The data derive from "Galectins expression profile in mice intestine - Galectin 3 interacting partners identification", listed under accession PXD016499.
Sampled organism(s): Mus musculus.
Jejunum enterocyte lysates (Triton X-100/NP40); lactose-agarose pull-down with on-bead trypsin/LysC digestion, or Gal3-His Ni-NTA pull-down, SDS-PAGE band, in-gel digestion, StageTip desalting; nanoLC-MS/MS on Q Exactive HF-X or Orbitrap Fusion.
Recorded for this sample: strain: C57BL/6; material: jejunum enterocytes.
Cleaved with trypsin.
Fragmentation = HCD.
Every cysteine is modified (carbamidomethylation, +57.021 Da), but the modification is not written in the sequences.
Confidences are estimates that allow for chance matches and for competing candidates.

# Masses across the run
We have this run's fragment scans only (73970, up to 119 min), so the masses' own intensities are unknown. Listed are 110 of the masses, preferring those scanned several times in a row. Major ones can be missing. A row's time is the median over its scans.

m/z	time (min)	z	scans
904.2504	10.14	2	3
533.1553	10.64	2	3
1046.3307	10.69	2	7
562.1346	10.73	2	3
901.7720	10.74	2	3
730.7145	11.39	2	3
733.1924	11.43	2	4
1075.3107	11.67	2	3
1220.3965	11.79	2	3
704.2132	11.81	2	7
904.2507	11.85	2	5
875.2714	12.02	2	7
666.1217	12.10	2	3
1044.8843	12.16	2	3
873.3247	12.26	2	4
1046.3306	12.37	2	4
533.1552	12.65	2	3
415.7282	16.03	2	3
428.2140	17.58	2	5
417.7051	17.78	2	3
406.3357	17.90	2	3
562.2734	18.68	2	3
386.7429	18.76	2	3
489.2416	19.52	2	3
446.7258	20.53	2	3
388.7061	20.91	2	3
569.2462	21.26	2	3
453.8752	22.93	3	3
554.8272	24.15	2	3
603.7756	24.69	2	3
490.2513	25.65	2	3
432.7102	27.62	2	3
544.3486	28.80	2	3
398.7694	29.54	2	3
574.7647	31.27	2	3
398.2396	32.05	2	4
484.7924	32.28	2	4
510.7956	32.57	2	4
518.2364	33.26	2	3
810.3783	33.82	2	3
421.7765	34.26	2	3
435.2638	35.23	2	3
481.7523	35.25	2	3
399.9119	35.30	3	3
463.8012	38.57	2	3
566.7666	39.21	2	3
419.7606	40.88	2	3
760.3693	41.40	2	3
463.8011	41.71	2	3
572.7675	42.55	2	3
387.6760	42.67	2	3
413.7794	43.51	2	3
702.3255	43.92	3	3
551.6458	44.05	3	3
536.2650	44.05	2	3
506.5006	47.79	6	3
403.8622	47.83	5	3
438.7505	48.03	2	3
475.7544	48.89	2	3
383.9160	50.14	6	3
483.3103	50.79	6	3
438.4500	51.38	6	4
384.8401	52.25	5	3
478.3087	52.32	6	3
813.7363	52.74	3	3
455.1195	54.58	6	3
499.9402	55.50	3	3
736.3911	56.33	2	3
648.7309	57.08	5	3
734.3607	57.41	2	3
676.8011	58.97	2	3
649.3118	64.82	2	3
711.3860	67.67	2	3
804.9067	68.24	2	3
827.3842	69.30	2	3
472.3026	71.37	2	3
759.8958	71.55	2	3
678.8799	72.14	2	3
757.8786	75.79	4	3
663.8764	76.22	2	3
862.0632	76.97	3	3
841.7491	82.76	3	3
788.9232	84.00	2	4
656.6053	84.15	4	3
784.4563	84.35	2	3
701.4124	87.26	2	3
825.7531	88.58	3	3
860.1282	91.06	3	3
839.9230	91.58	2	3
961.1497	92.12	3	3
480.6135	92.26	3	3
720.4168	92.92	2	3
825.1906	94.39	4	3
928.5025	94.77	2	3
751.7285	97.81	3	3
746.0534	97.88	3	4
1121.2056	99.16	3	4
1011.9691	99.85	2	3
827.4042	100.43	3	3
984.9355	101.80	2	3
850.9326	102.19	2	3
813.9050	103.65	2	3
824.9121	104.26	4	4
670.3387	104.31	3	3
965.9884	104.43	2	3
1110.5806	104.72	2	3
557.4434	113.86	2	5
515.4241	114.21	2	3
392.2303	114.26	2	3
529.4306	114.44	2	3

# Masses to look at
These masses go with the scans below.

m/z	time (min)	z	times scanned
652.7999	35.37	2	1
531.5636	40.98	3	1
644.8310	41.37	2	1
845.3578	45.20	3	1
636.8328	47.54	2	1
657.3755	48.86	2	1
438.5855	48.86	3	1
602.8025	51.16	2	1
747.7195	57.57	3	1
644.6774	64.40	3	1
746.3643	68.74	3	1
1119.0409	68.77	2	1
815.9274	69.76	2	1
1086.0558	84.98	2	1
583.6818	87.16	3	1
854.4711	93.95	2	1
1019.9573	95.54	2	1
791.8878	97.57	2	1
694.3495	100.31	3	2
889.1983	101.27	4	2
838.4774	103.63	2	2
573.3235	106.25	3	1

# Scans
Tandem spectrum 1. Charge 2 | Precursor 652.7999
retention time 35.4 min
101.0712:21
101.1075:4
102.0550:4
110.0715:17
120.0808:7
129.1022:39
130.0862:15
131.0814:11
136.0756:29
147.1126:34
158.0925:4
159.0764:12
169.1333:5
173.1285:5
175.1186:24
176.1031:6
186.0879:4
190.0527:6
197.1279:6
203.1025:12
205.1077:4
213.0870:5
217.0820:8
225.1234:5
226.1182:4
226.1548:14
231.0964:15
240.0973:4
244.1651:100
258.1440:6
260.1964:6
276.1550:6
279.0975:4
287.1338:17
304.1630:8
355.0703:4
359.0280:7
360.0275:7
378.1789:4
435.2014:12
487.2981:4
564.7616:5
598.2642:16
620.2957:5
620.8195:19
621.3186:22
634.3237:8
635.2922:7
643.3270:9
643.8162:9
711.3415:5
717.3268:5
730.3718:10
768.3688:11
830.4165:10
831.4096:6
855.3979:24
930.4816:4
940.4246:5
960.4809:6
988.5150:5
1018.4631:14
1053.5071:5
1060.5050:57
Putative IDs:
#1 TGQYSGIYGCAK, 99%
Fragment annotation:
- Q immonium, 101.0712
- K immonium, 101.1075
- y1-H2O+, 129.1022
- y1-NH3+, 130.0862
- a2+, 131.0814
- Y immonium, 136.0756
- y1+, 147.1126
- b2+, 159.0764
- SGI internal, 258.1440
- b3+, 287.1338
- y3+, 378.1789
- y4+, 435.2014
- y10-H2O++, 564.7616
- y5+, 598.2642
- y6+, 711.3415
- y7+, 768.3688
- y8+, 855.3979
- y9+, 1018.4631

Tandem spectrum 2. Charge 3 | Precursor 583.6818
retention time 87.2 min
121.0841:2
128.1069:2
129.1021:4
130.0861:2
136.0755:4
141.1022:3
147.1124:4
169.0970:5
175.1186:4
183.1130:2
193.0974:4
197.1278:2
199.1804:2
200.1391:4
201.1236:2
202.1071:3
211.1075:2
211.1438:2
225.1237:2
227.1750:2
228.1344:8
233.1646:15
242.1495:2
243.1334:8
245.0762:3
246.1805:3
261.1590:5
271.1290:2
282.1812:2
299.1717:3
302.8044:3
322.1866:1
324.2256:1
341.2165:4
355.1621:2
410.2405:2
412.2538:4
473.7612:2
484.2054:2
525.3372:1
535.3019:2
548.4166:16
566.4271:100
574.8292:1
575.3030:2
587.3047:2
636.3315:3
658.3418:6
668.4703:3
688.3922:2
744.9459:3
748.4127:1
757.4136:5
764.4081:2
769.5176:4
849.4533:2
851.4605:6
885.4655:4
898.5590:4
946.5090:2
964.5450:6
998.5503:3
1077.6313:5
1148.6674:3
Putative IDs:
#1 FLLNLAIISKFNEVK, 99%
Fragment annotation:
- y1-H2O+, 129.1021
- y1-NH3+, 130.0861
- y1+, 147.1124
- a2+, 233.1646
- y2+, 246.1805
- b2+, 261.1590
- y10++, 574.8292
- y5+, 636.3315
- y12++, 688.3922
- y13++, 744.9459
- y7+, 851.4605
- b8+, 898.5590
- y8+, 964.5450
- y9+, 1077.6313
- y10+, 1148.6674

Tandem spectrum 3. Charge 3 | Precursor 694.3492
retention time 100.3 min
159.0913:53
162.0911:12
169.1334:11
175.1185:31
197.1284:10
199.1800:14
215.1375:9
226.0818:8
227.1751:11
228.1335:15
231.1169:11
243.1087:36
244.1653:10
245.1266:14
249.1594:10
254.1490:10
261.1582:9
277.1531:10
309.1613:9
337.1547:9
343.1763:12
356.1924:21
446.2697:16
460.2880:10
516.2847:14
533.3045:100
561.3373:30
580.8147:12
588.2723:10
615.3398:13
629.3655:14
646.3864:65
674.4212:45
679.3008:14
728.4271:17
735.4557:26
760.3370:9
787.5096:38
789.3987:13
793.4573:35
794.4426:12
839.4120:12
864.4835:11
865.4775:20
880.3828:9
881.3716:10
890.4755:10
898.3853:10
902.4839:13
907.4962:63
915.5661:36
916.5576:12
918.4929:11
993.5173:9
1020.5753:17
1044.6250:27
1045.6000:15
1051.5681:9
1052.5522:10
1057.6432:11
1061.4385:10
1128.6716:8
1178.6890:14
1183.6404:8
Putative IDs:
#1 NQLYESYYLNFISAISR, 99%
Fragment annotation:
- y1+, 175.1185
- b2-NH3+, 226.0818
- LN internal, 228.1335
- b2+, 243.1087
- y2-NH3+, 245.1266
- LY-CO internal, 249.1594
- FI internal, 261.1582
- LY internal, 277.1531
- b3+, 356.1924
- y4+, 446.2697
- y5-NH3+, 516.2847
- y5+, 533.3045
- y6-NH3+, 629.3655
- y6+, 646.3864
- y7+, 793.4573
- b7-H2O+, 880.3828
- b7-NH3+, 881.3716
- y8-NH3+, 890.4755
- b7+, 898.3853
- y8+, 907.4962
- y9+, 1020.5753
- b8+, 1061.4385
- y10+, 1183.6404

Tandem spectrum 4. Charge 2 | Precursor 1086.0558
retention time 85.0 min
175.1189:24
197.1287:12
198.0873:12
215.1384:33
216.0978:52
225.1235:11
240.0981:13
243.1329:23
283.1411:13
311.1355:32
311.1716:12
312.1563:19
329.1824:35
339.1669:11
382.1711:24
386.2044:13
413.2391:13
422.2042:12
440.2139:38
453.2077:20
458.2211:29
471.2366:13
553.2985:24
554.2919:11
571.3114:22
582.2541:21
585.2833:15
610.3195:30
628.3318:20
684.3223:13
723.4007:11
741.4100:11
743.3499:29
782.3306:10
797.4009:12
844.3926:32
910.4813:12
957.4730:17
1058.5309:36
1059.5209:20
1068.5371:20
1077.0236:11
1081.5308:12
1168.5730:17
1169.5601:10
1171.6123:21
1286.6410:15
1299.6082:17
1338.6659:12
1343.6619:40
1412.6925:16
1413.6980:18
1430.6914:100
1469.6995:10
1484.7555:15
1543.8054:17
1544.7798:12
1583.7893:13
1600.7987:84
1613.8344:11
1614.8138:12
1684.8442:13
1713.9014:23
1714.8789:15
Putative IDs:
#1 EISQLGISGDITLTSANHAMI, 99%
Fragment annotation:
- SQ-H2O internal, 198.0873
- a2+, 215.1384
- SQ internal, 216.0978
- b2-H2O+, 225.1235
- b2+, 243.1329
- ISQ-H2O internal, 311.1716
- b3-H2O+, 312.1563
- ISQ internal, 329.1824
- SQLG internal, 386.2044
- b4-H2O+, 440.2139
- b4+, 458.2211
- y4+, 471.2366
- b5-H2O+, 553.2985
- b5-NH3+, 554.2919
- b5+, 571.3114
- y5+, 585.2833
- b6-H2O+, 610.3195
- b6+, 628.3318
- b7-H2O+, 723.4007
- b7+, 741.4100
- y7+, 743.3499
- y8+, 844.3926
- y9+, 957.4730
- y10+, 1058.5309
- y11+, 1171.6123
- y12+, 1286.6410
- y13+, 1343.6619
- y14-H2O+, 1412.6925
- y14-H2O+ 13C, 1413.6980
- y14+, 1430.6914
- y15+, 1543.8054
- y16-NH3+, 1583.7893
- y16+, 1600.7987
- y17+, 1713.9014

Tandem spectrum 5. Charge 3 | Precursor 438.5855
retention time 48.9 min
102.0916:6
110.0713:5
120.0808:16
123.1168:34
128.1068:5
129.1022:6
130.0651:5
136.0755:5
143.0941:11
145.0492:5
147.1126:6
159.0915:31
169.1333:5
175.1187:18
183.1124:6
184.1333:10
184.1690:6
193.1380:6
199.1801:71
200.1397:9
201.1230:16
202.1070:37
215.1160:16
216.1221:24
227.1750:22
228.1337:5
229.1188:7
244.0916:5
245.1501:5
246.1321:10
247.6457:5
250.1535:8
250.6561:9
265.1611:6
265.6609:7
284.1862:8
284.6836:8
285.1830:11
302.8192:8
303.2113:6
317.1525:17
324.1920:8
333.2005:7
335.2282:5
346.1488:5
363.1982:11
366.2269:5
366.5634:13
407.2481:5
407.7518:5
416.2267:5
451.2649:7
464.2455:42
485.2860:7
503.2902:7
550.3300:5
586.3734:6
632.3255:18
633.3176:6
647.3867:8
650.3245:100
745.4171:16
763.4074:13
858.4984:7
Putative IDs:
#1 VENLLLEAEKR, 90%
Fragment annotation:
- y1+, 175.1187
- a2+, 201.1230
- b2+, 229.1188
- y2+, 303.2113
- y4-H2O+, 485.2860
- y4+, 503.2902
- y5+, 632.3255
- y6+, 745.4171
- y7+, 858.4984

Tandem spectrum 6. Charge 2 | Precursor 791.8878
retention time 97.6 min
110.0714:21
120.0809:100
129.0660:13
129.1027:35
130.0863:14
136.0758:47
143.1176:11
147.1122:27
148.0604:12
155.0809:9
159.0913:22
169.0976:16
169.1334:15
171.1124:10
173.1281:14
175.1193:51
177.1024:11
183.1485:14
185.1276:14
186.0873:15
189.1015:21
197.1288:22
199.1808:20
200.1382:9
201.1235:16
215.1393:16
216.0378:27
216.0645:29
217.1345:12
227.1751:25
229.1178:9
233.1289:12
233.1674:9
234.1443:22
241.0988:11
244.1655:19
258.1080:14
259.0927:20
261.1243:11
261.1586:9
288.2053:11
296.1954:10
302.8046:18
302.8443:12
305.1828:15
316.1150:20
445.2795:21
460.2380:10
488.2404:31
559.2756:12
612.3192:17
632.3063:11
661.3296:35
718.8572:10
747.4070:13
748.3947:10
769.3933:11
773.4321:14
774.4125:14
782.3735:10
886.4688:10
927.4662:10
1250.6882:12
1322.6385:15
Putative IDs: unknown

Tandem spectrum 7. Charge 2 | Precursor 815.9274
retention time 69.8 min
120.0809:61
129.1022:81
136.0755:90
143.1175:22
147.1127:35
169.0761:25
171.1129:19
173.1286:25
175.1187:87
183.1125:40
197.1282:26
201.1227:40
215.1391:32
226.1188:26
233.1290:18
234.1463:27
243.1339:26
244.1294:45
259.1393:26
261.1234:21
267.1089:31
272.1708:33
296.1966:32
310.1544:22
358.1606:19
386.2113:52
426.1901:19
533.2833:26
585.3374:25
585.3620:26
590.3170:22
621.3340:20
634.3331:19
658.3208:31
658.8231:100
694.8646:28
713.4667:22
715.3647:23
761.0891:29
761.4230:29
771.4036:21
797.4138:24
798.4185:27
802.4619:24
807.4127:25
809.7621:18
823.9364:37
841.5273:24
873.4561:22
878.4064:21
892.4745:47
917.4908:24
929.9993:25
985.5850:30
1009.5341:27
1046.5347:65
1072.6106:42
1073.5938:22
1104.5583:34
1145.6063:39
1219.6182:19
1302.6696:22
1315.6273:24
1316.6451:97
Putative IDs:
#1 LEDKVEDLVDQLSK, 99%
Fragment annotation:
- y1-H2O+, 129.1022
- y1+, 147.1127
- a2+, 215.1391
- y2+, 234.1463
- b2+, 243.1339
- b3+, 358.1606
- y5+, 590.3170
- y12++, 694.8646
- y7+, 802.4619
- p-NH3++, 807.4127
- y8+, 917.4908
- y9+, 1046.5347
- y10+, 1145.6063
Probable co-eluting peptide: YPSLSLHGIEGAFSGSGAKTVIPR, charge 3, m/z 815.44; its peaks: y1+ 175.1187, b2+ 261.1234, y2+ 272.1708, y6+ 713.4667, b7+ 798.4185, y8+ 841.5273, y10+ 985.5850, y11+ 1072.6106

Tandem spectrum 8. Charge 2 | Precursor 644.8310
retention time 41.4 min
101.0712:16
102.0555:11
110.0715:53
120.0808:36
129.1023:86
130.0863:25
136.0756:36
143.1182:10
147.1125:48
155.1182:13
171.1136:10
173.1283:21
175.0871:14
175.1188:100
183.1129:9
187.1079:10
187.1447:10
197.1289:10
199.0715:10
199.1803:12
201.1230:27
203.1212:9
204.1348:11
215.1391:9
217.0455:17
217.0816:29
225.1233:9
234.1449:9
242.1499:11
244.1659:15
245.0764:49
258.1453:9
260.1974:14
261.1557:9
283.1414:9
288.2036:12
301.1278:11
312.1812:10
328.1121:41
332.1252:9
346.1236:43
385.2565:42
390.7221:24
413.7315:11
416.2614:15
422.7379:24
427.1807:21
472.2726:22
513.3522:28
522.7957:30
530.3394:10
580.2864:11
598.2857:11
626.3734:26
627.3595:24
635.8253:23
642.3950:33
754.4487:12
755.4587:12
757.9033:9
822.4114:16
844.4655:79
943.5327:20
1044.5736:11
Putative IDs:
#1 DETVW[Oxidation]EKPLR, 90%
Fragment annotation:
- E immonium, 102.0555
- TV-CO internal, 173.1283
- y1+, 175.1188
- TV-H2O internal, 183.1129
- TV internal, 201.1230
- a2+, 217.0816
- b2+, 245.0764
- EK internal, 258.1453
- y2+, 288.2036
- b3-H2O+, 328.1121
- W[Oxidation]E internal, 332.1252
- b3+, 346.1236
- y3+, 385.2565
- y6-H2O++, 413.7315
- y6++, 422.7379
- b4-H2O+, 427.1807
- y7++, 472.2726
- y4+, 513.3522
- y8++, 522.7957
- p-H2O++, 635.8253
- y5+, 642.3950
- y6+, 844.4655
- y7+, 943.5327
- y8+, 1044.5736

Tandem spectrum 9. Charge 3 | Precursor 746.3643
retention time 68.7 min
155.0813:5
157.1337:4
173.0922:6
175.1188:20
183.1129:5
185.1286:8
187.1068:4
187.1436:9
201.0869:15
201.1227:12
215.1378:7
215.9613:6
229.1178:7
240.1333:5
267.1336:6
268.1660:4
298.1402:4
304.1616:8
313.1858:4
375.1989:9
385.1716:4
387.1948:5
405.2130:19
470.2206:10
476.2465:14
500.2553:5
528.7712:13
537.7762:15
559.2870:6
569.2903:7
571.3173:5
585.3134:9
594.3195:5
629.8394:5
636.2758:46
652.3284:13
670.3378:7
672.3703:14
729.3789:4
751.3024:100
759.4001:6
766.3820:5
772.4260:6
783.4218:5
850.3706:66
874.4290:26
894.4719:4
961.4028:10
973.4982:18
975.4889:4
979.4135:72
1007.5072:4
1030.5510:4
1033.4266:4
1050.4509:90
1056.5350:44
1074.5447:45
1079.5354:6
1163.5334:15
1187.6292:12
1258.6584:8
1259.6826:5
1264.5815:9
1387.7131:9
Putative IDs:
#1 KEFPGLSDVTIAEVDCTAER, 99%
Fragment annotation:
- PG internal, 155.0813
- IA-CO internal, 157.1337
- TA internal, 173.0922
- y1+, 175.1188
- LS-H2O internal, 183.1129
- IA internal, 185.1286
- TI-CO internal, 187.1436
- AE internal, 201.0869
- LS internal, 201.1227
- TI internal, 215.1378
- EV internal, 229.1178
- b2-H2O+, 240.1333
- PGL internal, 268.1660
- y2+, 304.1616
- y3+, 375.1989
- b3+, 405.2130
- PGLSD internal, 470.2206
- y4+, 476.2465
- b10-H2O++, 528.7712
- b10++, 537.7762
- b5+, 559.2870
- PGLSDV internal, 569.2903
- b11-H2O++, 585.3134
- b11++, 594.3195
- b12++, 629.8394
- y5+, 636.2758
- b6+, 672.3703
- y6+, 751.3024
- b7+, 759.4001
- y7+, 850.3706
- b8+, 874.4290
- y8-H2O+, 961.4028
- b9+, 973.4982
- y8+, 979.4135
- y9-NH3+, 1033.4266
- y9+, 1050.4509
- b10-H2O+, 1056.5350
- b10+, 1074.5447
- y10+, 1163.5334
- b11+, 1187.6292
- b12+, 1258.6584
- y11+, 1264.5815
- b13+, 1387.7131

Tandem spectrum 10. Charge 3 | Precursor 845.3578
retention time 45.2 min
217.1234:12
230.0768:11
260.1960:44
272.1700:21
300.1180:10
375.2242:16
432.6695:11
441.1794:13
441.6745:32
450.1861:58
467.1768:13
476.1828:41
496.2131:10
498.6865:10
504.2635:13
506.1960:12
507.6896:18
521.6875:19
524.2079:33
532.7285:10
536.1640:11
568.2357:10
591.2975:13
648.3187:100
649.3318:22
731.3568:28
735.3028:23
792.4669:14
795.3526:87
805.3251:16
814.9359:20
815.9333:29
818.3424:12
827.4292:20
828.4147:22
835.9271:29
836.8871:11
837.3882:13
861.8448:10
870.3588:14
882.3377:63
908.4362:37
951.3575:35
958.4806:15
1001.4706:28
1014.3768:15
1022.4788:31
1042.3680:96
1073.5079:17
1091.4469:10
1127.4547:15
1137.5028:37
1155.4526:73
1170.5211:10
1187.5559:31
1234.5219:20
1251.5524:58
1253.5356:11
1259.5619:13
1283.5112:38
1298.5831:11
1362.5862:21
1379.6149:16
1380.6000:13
Putative IDs:
#1 YMNSYTSSYGNEWSTPDTM[Oxidation]KR, 45%
#2 YM[Oxidation]NSYTSSYGNEWSTPDTMKR, 10%
#3 another sequence or form, 45%
Localization is not certain.
Fragment annotation for the leading candidate:
- y5-H2O+, 648.3187
- y11-H2O+, 1362.5862
- y11+, 1380.6000

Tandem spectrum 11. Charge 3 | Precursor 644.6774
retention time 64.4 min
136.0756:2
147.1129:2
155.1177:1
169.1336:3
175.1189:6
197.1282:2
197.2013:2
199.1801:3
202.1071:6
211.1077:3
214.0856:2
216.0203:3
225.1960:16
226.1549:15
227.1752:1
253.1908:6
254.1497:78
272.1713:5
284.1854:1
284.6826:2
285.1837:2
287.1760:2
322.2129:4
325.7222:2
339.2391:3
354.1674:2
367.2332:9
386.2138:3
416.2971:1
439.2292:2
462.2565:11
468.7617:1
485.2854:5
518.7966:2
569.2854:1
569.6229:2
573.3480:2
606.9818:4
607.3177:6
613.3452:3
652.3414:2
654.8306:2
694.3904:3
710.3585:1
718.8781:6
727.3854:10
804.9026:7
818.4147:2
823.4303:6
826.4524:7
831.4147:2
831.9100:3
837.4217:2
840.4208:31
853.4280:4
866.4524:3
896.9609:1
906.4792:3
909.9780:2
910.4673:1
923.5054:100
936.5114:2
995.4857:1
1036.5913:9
Putative IDs:
#1 [Delta:H(2)C(2)]-ILAGDKNYITEDELRR, 40%
#2 another sequence or form, 60%
Fragment annotation:
- Y immonium, 136.0756
- y1+, 175.1189
- a2+, 225.1960
- b2+, 253.1908
- y4++, 287.1760
- y4+, 573.3480
- y10++, 654.8306
- y11-NH3++, 710.3585
- y11++, 718.8781
- y13++, 804.9026
- y14-H2O++, 831.4147
- y14-NH3++, 831.9100
- y14++, 840.4208
- y15++, 896.9609

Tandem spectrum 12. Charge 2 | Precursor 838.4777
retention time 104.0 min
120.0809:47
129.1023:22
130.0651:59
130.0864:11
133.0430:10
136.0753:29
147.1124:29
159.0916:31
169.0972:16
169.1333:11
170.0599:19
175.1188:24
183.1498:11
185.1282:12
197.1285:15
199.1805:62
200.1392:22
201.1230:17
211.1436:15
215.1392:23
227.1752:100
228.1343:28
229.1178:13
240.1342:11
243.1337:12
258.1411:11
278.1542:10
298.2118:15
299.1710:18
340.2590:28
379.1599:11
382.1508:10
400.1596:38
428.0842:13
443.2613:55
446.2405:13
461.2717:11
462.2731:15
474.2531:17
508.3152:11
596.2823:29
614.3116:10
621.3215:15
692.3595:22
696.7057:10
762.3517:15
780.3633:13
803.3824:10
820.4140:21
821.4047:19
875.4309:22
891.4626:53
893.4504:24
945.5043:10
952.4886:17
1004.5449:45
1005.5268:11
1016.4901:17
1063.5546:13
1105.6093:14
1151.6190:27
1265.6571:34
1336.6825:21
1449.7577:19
Putative IDs:
#1 ILLANFLAQTEALMK, 99%
Fragment annotation:
- F immonium, 120.0809
- y1-H2O+, 129.1023
- y1-NH3+, 130.0864
- y1+, 147.1124
- LA internal, 185.1282
- a2+, 199.1805
- b2+, 227.1752
- y2+, 278.1542
- LLA internal, 298.2118
- LAN internal, 299.1710
- b3+, 340.2590
- y8++, 446.2405
- y4+, 462.2731
- b5-NH3+, 508.3152
- y6+, 692.3595
- y7-NH3+, 803.3824
- y7+, 820.4140
- y8+, 891.4626
- y9+, 1004.5449
- y10+, 1151.6190
- y11+, 1265.6571
- y12+, 1336.6825
- y13+, 1449.7577

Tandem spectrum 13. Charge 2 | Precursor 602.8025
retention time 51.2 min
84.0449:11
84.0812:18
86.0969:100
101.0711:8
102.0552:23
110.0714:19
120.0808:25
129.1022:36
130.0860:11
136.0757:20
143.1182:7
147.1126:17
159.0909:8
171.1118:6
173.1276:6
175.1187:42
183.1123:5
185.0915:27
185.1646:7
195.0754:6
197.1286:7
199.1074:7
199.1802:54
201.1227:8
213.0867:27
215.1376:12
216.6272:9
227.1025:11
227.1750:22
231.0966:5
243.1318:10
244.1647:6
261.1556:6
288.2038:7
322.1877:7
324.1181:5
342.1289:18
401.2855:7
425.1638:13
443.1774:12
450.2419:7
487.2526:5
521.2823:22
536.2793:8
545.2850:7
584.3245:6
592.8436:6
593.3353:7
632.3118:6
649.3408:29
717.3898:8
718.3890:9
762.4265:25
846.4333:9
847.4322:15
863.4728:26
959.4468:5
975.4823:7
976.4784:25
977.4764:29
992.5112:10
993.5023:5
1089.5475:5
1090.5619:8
Putative IDs:
#1 DPETLQAQFR, 99%
Fragment annotation:
- E-H2O immonium, 84.0449
- L/I immonium, 86.0969
- Q immonium, 101.0711
- E immonium, 102.0552
- F immonium, 120.0808
- y1+, 175.1187
- a2+, 185.0915
- b2-H2O+, 195.0754
- TL-H2O internal, 197.1286
- PE-CO internal, 199.1074
- b2+, 213.0867
- TL internal, 215.1376
- PE internal, 227.1025
- ET internal, 231.0966
- y2+, 322.1877
- b3-H2O+, 324.1181
- b3+, 342.1289
- b4-H2O+, 425.1638
- b4+, 443.1774
- y3+, 450.2419
- y4+, 521.2823
- y9-H2O++, 536.2793
- y9++, 545.2850
- y5-NH3+, 632.3118
- y5+, 649.3408
- y6+, 762.4265
- y7+, 863.4728
- y8-NH3+, 975.4823
- y8+, 992.5112

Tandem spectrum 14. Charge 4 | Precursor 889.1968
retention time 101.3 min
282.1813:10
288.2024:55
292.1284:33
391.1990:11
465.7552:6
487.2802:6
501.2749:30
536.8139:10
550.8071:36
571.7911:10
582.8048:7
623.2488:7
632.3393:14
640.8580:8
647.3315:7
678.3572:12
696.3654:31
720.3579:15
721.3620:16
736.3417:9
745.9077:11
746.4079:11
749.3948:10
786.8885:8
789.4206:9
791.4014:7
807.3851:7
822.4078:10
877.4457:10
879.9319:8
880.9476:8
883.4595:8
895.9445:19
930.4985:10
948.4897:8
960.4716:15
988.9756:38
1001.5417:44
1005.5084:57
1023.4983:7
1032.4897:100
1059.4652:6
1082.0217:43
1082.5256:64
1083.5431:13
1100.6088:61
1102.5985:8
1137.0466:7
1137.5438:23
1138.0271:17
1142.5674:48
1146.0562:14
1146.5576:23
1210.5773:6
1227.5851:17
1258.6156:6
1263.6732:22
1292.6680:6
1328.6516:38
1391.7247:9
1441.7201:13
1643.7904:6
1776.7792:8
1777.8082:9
Putative IDs:
#1 DKHPELPLAVYQVSGEFAMLWHGAQAGAFDLR, 99%
Fragment annotation:
- PLA internal, 282.1813
- y2+, 288.2024
- YQ internal, 292.1284
- VYQ internal, 391.1990
- b8++, 465.7552
- b9++, 501.2749
- b10++, 550.8071
- y11++, 571.7911
- b11++, 632.3393
- y6+, 678.3572
- b12++, 696.3654
- b6+, 720.3579
- y13++, 721.3620
- b13++, 745.9077
- b13++ 13C, 746.4079
- y7+, 749.3948
- y14++, 786.8885
- b14++, 789.4206
- y15++, 822.4078
- y8+, 877.4457
- y16++, 895.9445
- b8+, 930.4985
- y9+, 948.4897
- y17++, 960.4716
- y18++, 988.9756
- b9+, 1001.5417
- y10+, 1005.5084
- y19-H2O++, 1023.4983
- y19++, 1032.4897
- y20++, 1082.0217
- y20++ 13C, 1082.5256
- b10+, 1100.6088
- y21-H2O++, 1137.0466
- y21-NH3++, 1137.5438
- y11+, 1142.5674
- y21++, 1146.0562
- y21++ 13C, 1146.5576
- y22++, 1227.5851
- b11+, 1263.6732
- y12+, 1328.6516
- b12+, 1391.7247
- y13+, 1441.7201
- y15+, 1643.7904

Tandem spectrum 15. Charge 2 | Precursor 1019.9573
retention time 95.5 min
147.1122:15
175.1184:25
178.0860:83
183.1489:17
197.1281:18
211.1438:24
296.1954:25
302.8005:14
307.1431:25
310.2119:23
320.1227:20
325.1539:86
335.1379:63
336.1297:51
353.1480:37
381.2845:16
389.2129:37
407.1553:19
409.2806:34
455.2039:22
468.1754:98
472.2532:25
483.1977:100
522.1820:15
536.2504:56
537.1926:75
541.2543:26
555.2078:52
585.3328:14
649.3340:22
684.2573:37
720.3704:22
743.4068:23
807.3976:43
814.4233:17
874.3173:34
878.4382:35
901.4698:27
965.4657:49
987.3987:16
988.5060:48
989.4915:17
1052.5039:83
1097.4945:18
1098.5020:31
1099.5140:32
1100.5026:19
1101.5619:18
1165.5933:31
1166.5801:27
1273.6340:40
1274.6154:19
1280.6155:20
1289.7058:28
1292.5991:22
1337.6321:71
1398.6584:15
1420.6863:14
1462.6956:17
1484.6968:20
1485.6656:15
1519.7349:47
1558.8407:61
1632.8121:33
Putative IDs:
#1 [Acetyl]-YFDSFGDLSSASAIM[Oxidation]GNAK, 85%
#2 another sequence or form, 15%
Fragment annotation:
- y1+, 147.1122
- a1+, 178.0860
- FGD internal, 320.1227
- a2+, 325.1539
- b2-H2O+, 335.1379
- b2+, 353.1480
- y4+, 389.2129
- DSFG internal, 407.1553
- b3+, 468.1754
- y5-CH4SO+, 472.2532
- y5+, 536.2504
- b4-H2O+, 537.1926
- b4+, 555.2078
- y6-CH4SO+, 585.3328
- y6+, 649.3340
- b5-H2O+, 684.2573
- y7+, 720.3704
- y8-CH4SO+, 743.4068
- y8+, 807.3976
- b7+, 874.3173
- y9+, 878.4382
- y10-CH4SO+, 901.4698
- y10+, 965.4657
- b8+, 987.3987
- y11-CH4SO+, 988.5060
- y11+, 1052.5039
- y12+, 1165.5933
- y14-CH4SO+, 1273.6340
- y13+, 1280.6155
- y14+, 1337.6321
- y15+, 1484.6968
- b14-H2O+, 1485.6656

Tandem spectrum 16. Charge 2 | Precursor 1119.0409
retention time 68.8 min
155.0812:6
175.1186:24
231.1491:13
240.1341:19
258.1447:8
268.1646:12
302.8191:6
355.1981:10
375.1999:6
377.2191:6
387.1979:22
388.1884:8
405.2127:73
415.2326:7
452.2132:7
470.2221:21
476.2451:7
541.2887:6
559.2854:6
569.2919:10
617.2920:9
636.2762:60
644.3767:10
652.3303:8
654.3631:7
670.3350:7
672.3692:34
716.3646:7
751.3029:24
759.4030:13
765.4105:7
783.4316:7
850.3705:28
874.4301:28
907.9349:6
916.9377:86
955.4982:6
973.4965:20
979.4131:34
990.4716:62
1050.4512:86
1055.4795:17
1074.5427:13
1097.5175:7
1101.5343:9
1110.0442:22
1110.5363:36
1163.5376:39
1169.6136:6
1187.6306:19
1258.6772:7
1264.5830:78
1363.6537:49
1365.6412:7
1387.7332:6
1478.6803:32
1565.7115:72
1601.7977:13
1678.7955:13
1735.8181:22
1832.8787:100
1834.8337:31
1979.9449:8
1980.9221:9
The same neutral mass as scan 9, in a different charge state and at about the same time. The peaks in common include scan 9's y4+, y5+, y6+, y7+, y8+, y9+, y10+ and y11+.
Putative IDs:
#1 KEFPGLSDVTIAEVDCTAER, 99%
Fragment annotation:
- PG internal, 155.0812
- y1+, 175.1186
- b2-H2O+, 240.1341
- b2+, 258.1447
- PGL internal, 268.1646
- PGLS internal, 355.1981
- y3+, 375.1999
- a3+, 377.2191
- b3-H2O+, 387.1979
- b3-NH3+, 388.1884
- b3+, 405.2127
- FPGL internal, 415.2326
- PGLSD internal, 470.2221
- y4+, 476.2451
- b5+, 559.2854
- PGLSDV internal, 569.2919
- y5+, 636.2762
- a6+, 644.3767
- b6-H2O+, 654.3631
- b6+, 672.3692
- y6+, 751.3029
- b7+, 759.4030
- y7+, 850.3705
- b8+, 874.4301
- y17-H2O++, 907.9349
- y17++, 916.9377
- b9+, 973.4965
- y8+, 979.4131
- y18++, 990.4716
- y9+, 1050.4512
- b10+, 1074.5427
- p-H2O++, 1110.0442
- p-NH3++, 1110.5363
- y10+, 1163.5376
- b11-H2O+, 1169.6136
- b11+, 1187.6306
- b12+, 1258.6772
- y11+, 1264.5830
- y12+, 1363.6537
- y13+, 1478.6803
- y14+, 1565.7115
- b15+, 1601.7977
- y15+, 1678.7955
- y16+, 1735.8181
- y17+, 1832.8787
- y18+, 1979.9449

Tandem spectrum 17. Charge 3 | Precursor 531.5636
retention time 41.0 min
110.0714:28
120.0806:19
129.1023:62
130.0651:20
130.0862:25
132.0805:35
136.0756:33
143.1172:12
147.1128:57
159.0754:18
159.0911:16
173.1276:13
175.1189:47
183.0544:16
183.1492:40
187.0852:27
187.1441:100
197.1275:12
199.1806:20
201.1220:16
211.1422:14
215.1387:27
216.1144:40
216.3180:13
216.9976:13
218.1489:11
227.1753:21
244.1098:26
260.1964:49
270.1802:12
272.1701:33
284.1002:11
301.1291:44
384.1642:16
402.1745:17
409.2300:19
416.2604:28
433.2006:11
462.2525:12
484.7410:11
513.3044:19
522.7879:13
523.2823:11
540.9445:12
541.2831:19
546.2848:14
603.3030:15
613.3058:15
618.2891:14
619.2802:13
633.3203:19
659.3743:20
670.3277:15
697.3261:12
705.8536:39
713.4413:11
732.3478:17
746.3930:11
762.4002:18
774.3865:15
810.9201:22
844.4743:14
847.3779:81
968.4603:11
Putative IDs:
#1 QEIDMEDEEADLR, 90%
Fragment annotation:
- y1+, 175.1189
- y5+, 603.3030
- y6+, 732.3478
- y7+, 847.3779

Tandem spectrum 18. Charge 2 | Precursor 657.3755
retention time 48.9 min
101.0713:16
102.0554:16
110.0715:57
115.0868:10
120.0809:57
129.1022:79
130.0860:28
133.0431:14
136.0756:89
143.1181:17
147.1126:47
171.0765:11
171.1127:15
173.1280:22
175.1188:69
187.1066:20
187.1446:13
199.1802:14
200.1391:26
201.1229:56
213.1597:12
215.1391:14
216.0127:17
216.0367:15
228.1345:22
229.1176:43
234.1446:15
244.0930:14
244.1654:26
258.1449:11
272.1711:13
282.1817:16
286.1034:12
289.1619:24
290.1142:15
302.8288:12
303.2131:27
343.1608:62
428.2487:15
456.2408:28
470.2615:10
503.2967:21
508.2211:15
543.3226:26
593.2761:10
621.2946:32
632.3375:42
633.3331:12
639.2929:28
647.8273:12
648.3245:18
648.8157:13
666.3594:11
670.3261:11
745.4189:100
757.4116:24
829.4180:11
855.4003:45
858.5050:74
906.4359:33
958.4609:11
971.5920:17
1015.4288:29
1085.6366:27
The same neutral mass as scan 5, in a different charge state and at about the same time. The peaks in common include that scan's b2+, y1+, y2+, y4+, y5+, y6+ and y7+.
Putative IDs:
#1 VENLLLEAEKR, 99%
Fragment annotation:
- E immonium, 102.0554
- y1+, 175.1188
- a2+, 201.1229
- b2+, 229.1176
- y2+, 303.2131
- b3+, 343.1608
- a4+, 428.2487
- b4+, 456.2408
- ENLL internal, 470.2615
- y4+, 503.2967
- y9++, 543.3226
- y5+, 632.3375
- y6+, 745.4189
- y7+, 858.5050
- y8+, 971.5920
- y9+, 1085.6366

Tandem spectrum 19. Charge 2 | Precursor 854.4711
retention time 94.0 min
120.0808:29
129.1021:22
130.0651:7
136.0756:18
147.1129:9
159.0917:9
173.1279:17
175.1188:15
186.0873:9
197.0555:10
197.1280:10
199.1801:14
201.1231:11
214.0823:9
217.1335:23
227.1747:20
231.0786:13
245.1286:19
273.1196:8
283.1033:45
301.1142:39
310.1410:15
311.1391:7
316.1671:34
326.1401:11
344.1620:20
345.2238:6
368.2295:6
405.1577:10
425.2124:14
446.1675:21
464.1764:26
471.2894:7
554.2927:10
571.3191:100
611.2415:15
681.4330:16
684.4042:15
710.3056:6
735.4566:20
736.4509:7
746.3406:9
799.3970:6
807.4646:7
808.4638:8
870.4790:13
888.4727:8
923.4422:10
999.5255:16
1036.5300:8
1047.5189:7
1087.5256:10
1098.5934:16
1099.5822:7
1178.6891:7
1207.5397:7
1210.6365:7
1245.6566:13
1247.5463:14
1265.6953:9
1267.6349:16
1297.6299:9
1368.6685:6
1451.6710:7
Putative IDs:
#1 ILLANFLAQTEALM[Dioxidation]K, 40%
#2 another sequence or form, 60%
Fragment annotation:
- F immonium, 120.0808
- y1-H2O+, 129.1021
- y1+, 147.1129
- a2+, 199.1801
- b2+, 227.1747
- y2+, 310.1410
- y8+, 923.4422
- y9+, 1036.5300
- y11+, 1297.6299
- y12+, 1368.6685

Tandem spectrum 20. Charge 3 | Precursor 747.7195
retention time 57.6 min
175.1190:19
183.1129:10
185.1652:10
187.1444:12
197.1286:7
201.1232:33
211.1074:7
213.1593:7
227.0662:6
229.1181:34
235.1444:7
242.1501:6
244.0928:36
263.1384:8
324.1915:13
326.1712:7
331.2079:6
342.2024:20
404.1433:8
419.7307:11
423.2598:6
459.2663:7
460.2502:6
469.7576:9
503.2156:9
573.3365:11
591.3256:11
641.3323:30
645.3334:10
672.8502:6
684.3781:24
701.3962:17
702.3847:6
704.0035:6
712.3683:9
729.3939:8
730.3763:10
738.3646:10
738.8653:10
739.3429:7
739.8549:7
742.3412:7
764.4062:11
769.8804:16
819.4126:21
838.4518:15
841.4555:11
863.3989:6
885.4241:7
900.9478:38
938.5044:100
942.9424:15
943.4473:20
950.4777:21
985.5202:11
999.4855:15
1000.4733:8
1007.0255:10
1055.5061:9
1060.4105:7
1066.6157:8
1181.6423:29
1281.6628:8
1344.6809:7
Putative IDs:
#1 EVIVYVDDNQKPPVGEGLNR, 99%
Fragment annotation:
- y1+, 175.1190
- VI-CO internal, 185.1652
- PV internal, 197.1286
- a2+, 201.1232
- b2-H2O+, 211.1074
- VI internal, 213.1593
- b2+, 229.1181
- VY-CO internal, 235.1444
- VY internal, 263.1384
- b3-H2O+, 324.1915
- b3+, 342.2024
- b4-H2O+, 423.2598
- y4+, 459.2663
- y9++, 469.7576
- y6+, 645.3334
- y13++, 712.3683
- y14++, 769.8804
- y15++, 819.4126
- y8+, 841.4555
- y16++, 900.9478
- y9+, 938.5044
- y17++, 950.4777
- y18++, 1007.0255
Probable co-eluting peptide: DQIDCQHYPVFHQLEGVR, charge 3, m/z 747.69; its peaks: b2+ 244.0928, y3+ 331.2079, y4+ 460.2502, y5+ 573.3365, y6+ 701.3962, y7+ 838.4518, y8+ 985.5202, b8+ 1060.4105, y10+ 1181.6423

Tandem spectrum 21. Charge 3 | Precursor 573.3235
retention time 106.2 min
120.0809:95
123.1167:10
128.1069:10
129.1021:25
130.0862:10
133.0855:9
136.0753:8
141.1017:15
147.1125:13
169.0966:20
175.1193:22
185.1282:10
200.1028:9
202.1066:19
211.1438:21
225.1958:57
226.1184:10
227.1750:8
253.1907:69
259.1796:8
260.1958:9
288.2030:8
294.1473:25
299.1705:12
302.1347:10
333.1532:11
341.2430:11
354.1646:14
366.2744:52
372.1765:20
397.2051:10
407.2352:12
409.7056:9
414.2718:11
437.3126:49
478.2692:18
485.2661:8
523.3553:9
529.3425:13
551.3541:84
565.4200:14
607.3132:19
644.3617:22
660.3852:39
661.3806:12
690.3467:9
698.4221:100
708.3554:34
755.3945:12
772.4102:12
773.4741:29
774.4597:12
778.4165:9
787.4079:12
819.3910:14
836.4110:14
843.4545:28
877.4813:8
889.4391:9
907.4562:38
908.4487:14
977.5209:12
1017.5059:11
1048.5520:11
Putative IDs:
#1 [Delta:H(2)C(2)]-ILLANFLAQTEALM[Oxidation]K, 90%
Fragment annotation:
- F immonium, 120.0809
- y1-H2O+, 129.1021
- y1-NH3+, 130.0862
- y1+, 147.1125
- LA internal, 185.1282
- AQ internal, 200.1028
- a2+, 225.1958
- LL internal, 227.1750
- b2+, 253.1907
- y2+, 294.1473
- LAN internal, 299.1705
- TEA internal, 302.1347
- ANF internal, 333.1532
- b3+, 366.2744
- y3+, 407.2352
- y7-H2O++, 409.7056
- y4-CH4SO+, 414.2718
- b4+, 437.3126
- y4+, 478.2692
- a5+, 523.3553
- b5+, 551.3541
- y5+, 607.3132
- y6-CH4SO+, 644.3617
- y6-H2O+, 690.3467
- b6+, 698.4221
- y6+, 708.3554
- y7-NH3+, 819.3910
- y7+, 836.4110
- y8-CH4SO+, 843.4545
- y8-H2O+, 889.4391
- y8+, 907.4562

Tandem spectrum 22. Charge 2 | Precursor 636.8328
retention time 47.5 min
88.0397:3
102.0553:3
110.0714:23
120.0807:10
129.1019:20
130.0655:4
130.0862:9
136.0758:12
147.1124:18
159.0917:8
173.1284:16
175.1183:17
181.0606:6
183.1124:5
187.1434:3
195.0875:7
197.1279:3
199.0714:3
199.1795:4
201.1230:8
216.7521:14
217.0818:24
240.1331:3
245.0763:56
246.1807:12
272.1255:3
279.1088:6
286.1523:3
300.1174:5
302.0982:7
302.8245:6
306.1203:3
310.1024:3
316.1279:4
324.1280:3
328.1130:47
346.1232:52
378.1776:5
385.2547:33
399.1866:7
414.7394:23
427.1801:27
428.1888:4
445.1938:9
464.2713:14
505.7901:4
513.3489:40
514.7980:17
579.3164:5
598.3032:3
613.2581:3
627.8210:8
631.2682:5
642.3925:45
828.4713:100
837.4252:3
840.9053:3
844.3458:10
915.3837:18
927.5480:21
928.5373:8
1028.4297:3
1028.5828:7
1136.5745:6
Relative to scan 8, this peptide measures about 16.00 Da lighter. Recurring here: that scan's b2+, b3+, y1+, y3+, y4+ and y5+. Shifted by that mass, divided by the ion's charge: that scan's y6+ to 828.4713, y6++ to 414.7394, y7+ to 927.5480, y7++ to 464.2713, y8+ to 1028.5828.
Putative IDs:
#1 DETVWEKPLR, 99%
Fragment annotation:
- a1+, 88.0397
- E immonium, 102.0553
- W immonium, 159.0917
- TV-CO internal, 173.1284
- y1+, 175.1183
- TV-H2O internal, 183.1124
- TV internal, 201.1230
- a2+, 217.0818
- b2+, 245.0763
- VW internal, 286.1523
- WE internal, 316.1279
- b3-H2O+, 328.1130
- b3+, 346.1232
- y3+, 385.2547
- y6++, 414.7394
- b4-H2O+, 427.1801
- b4+, 445.1938
- y7++, 464.2713
- y8-H2O++, 505.7901
- y4+, 513.3489
- y8++, 514.7980
- y9++, 579.3164
- b5-H2O+, 613.2581
- p-H2O++, 627.8210
- b5+, 631.2682
- y5+, 642.3925
- y6+, 828.4713
- y7+, 927.5480
- y8+, 1028.5828

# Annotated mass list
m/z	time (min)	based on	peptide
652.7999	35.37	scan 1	TGQYSGIYGCAK
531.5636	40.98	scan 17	QEIDMEDEEADLR
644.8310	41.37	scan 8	DETVW[Oxidation]EKPLR
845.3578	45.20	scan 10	YMNSYTSSYGNEWSTPDTM[Oxidation]KR (only a guess)
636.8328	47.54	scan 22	DETVWEKPLR
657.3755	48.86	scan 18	VENLLLEAEKR
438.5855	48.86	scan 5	VENLLLEAEKR
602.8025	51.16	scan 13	DPETLQAQFR
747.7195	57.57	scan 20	EVIVYVDDNQKPPVGEGLNR
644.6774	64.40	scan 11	[Delta:H(2)C(2)]-ILAGDKNYITEDELRR (only a guess)
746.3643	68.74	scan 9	KEFPGLSDVTIAEVDCTAER
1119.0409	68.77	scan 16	KEFPGLSDVTIAEVDCTAER
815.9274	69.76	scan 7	LEDKVEDLVDQLSK
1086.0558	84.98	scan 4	EISQLGISGDITLTSANHAMI
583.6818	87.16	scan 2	FLLNLAIISKFNEVK
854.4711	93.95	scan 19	ILLANFLAQTEALM[Dioxidation]K (only a guess)
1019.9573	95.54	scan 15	[Acetyl]-YFDSFGDLSSASAIM[Oxidation]GNAK
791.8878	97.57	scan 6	no label
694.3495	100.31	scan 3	NQLYESYYLNFISAISR
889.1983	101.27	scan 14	DKHPELPLAVYQVSGEFAMLWHGAQAGAFDLR
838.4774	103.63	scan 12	ILLANFLAQTEALMK
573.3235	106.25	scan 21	[Delta:H(2)C(2)]-ILLANFLAQTEALM[Oxidation]K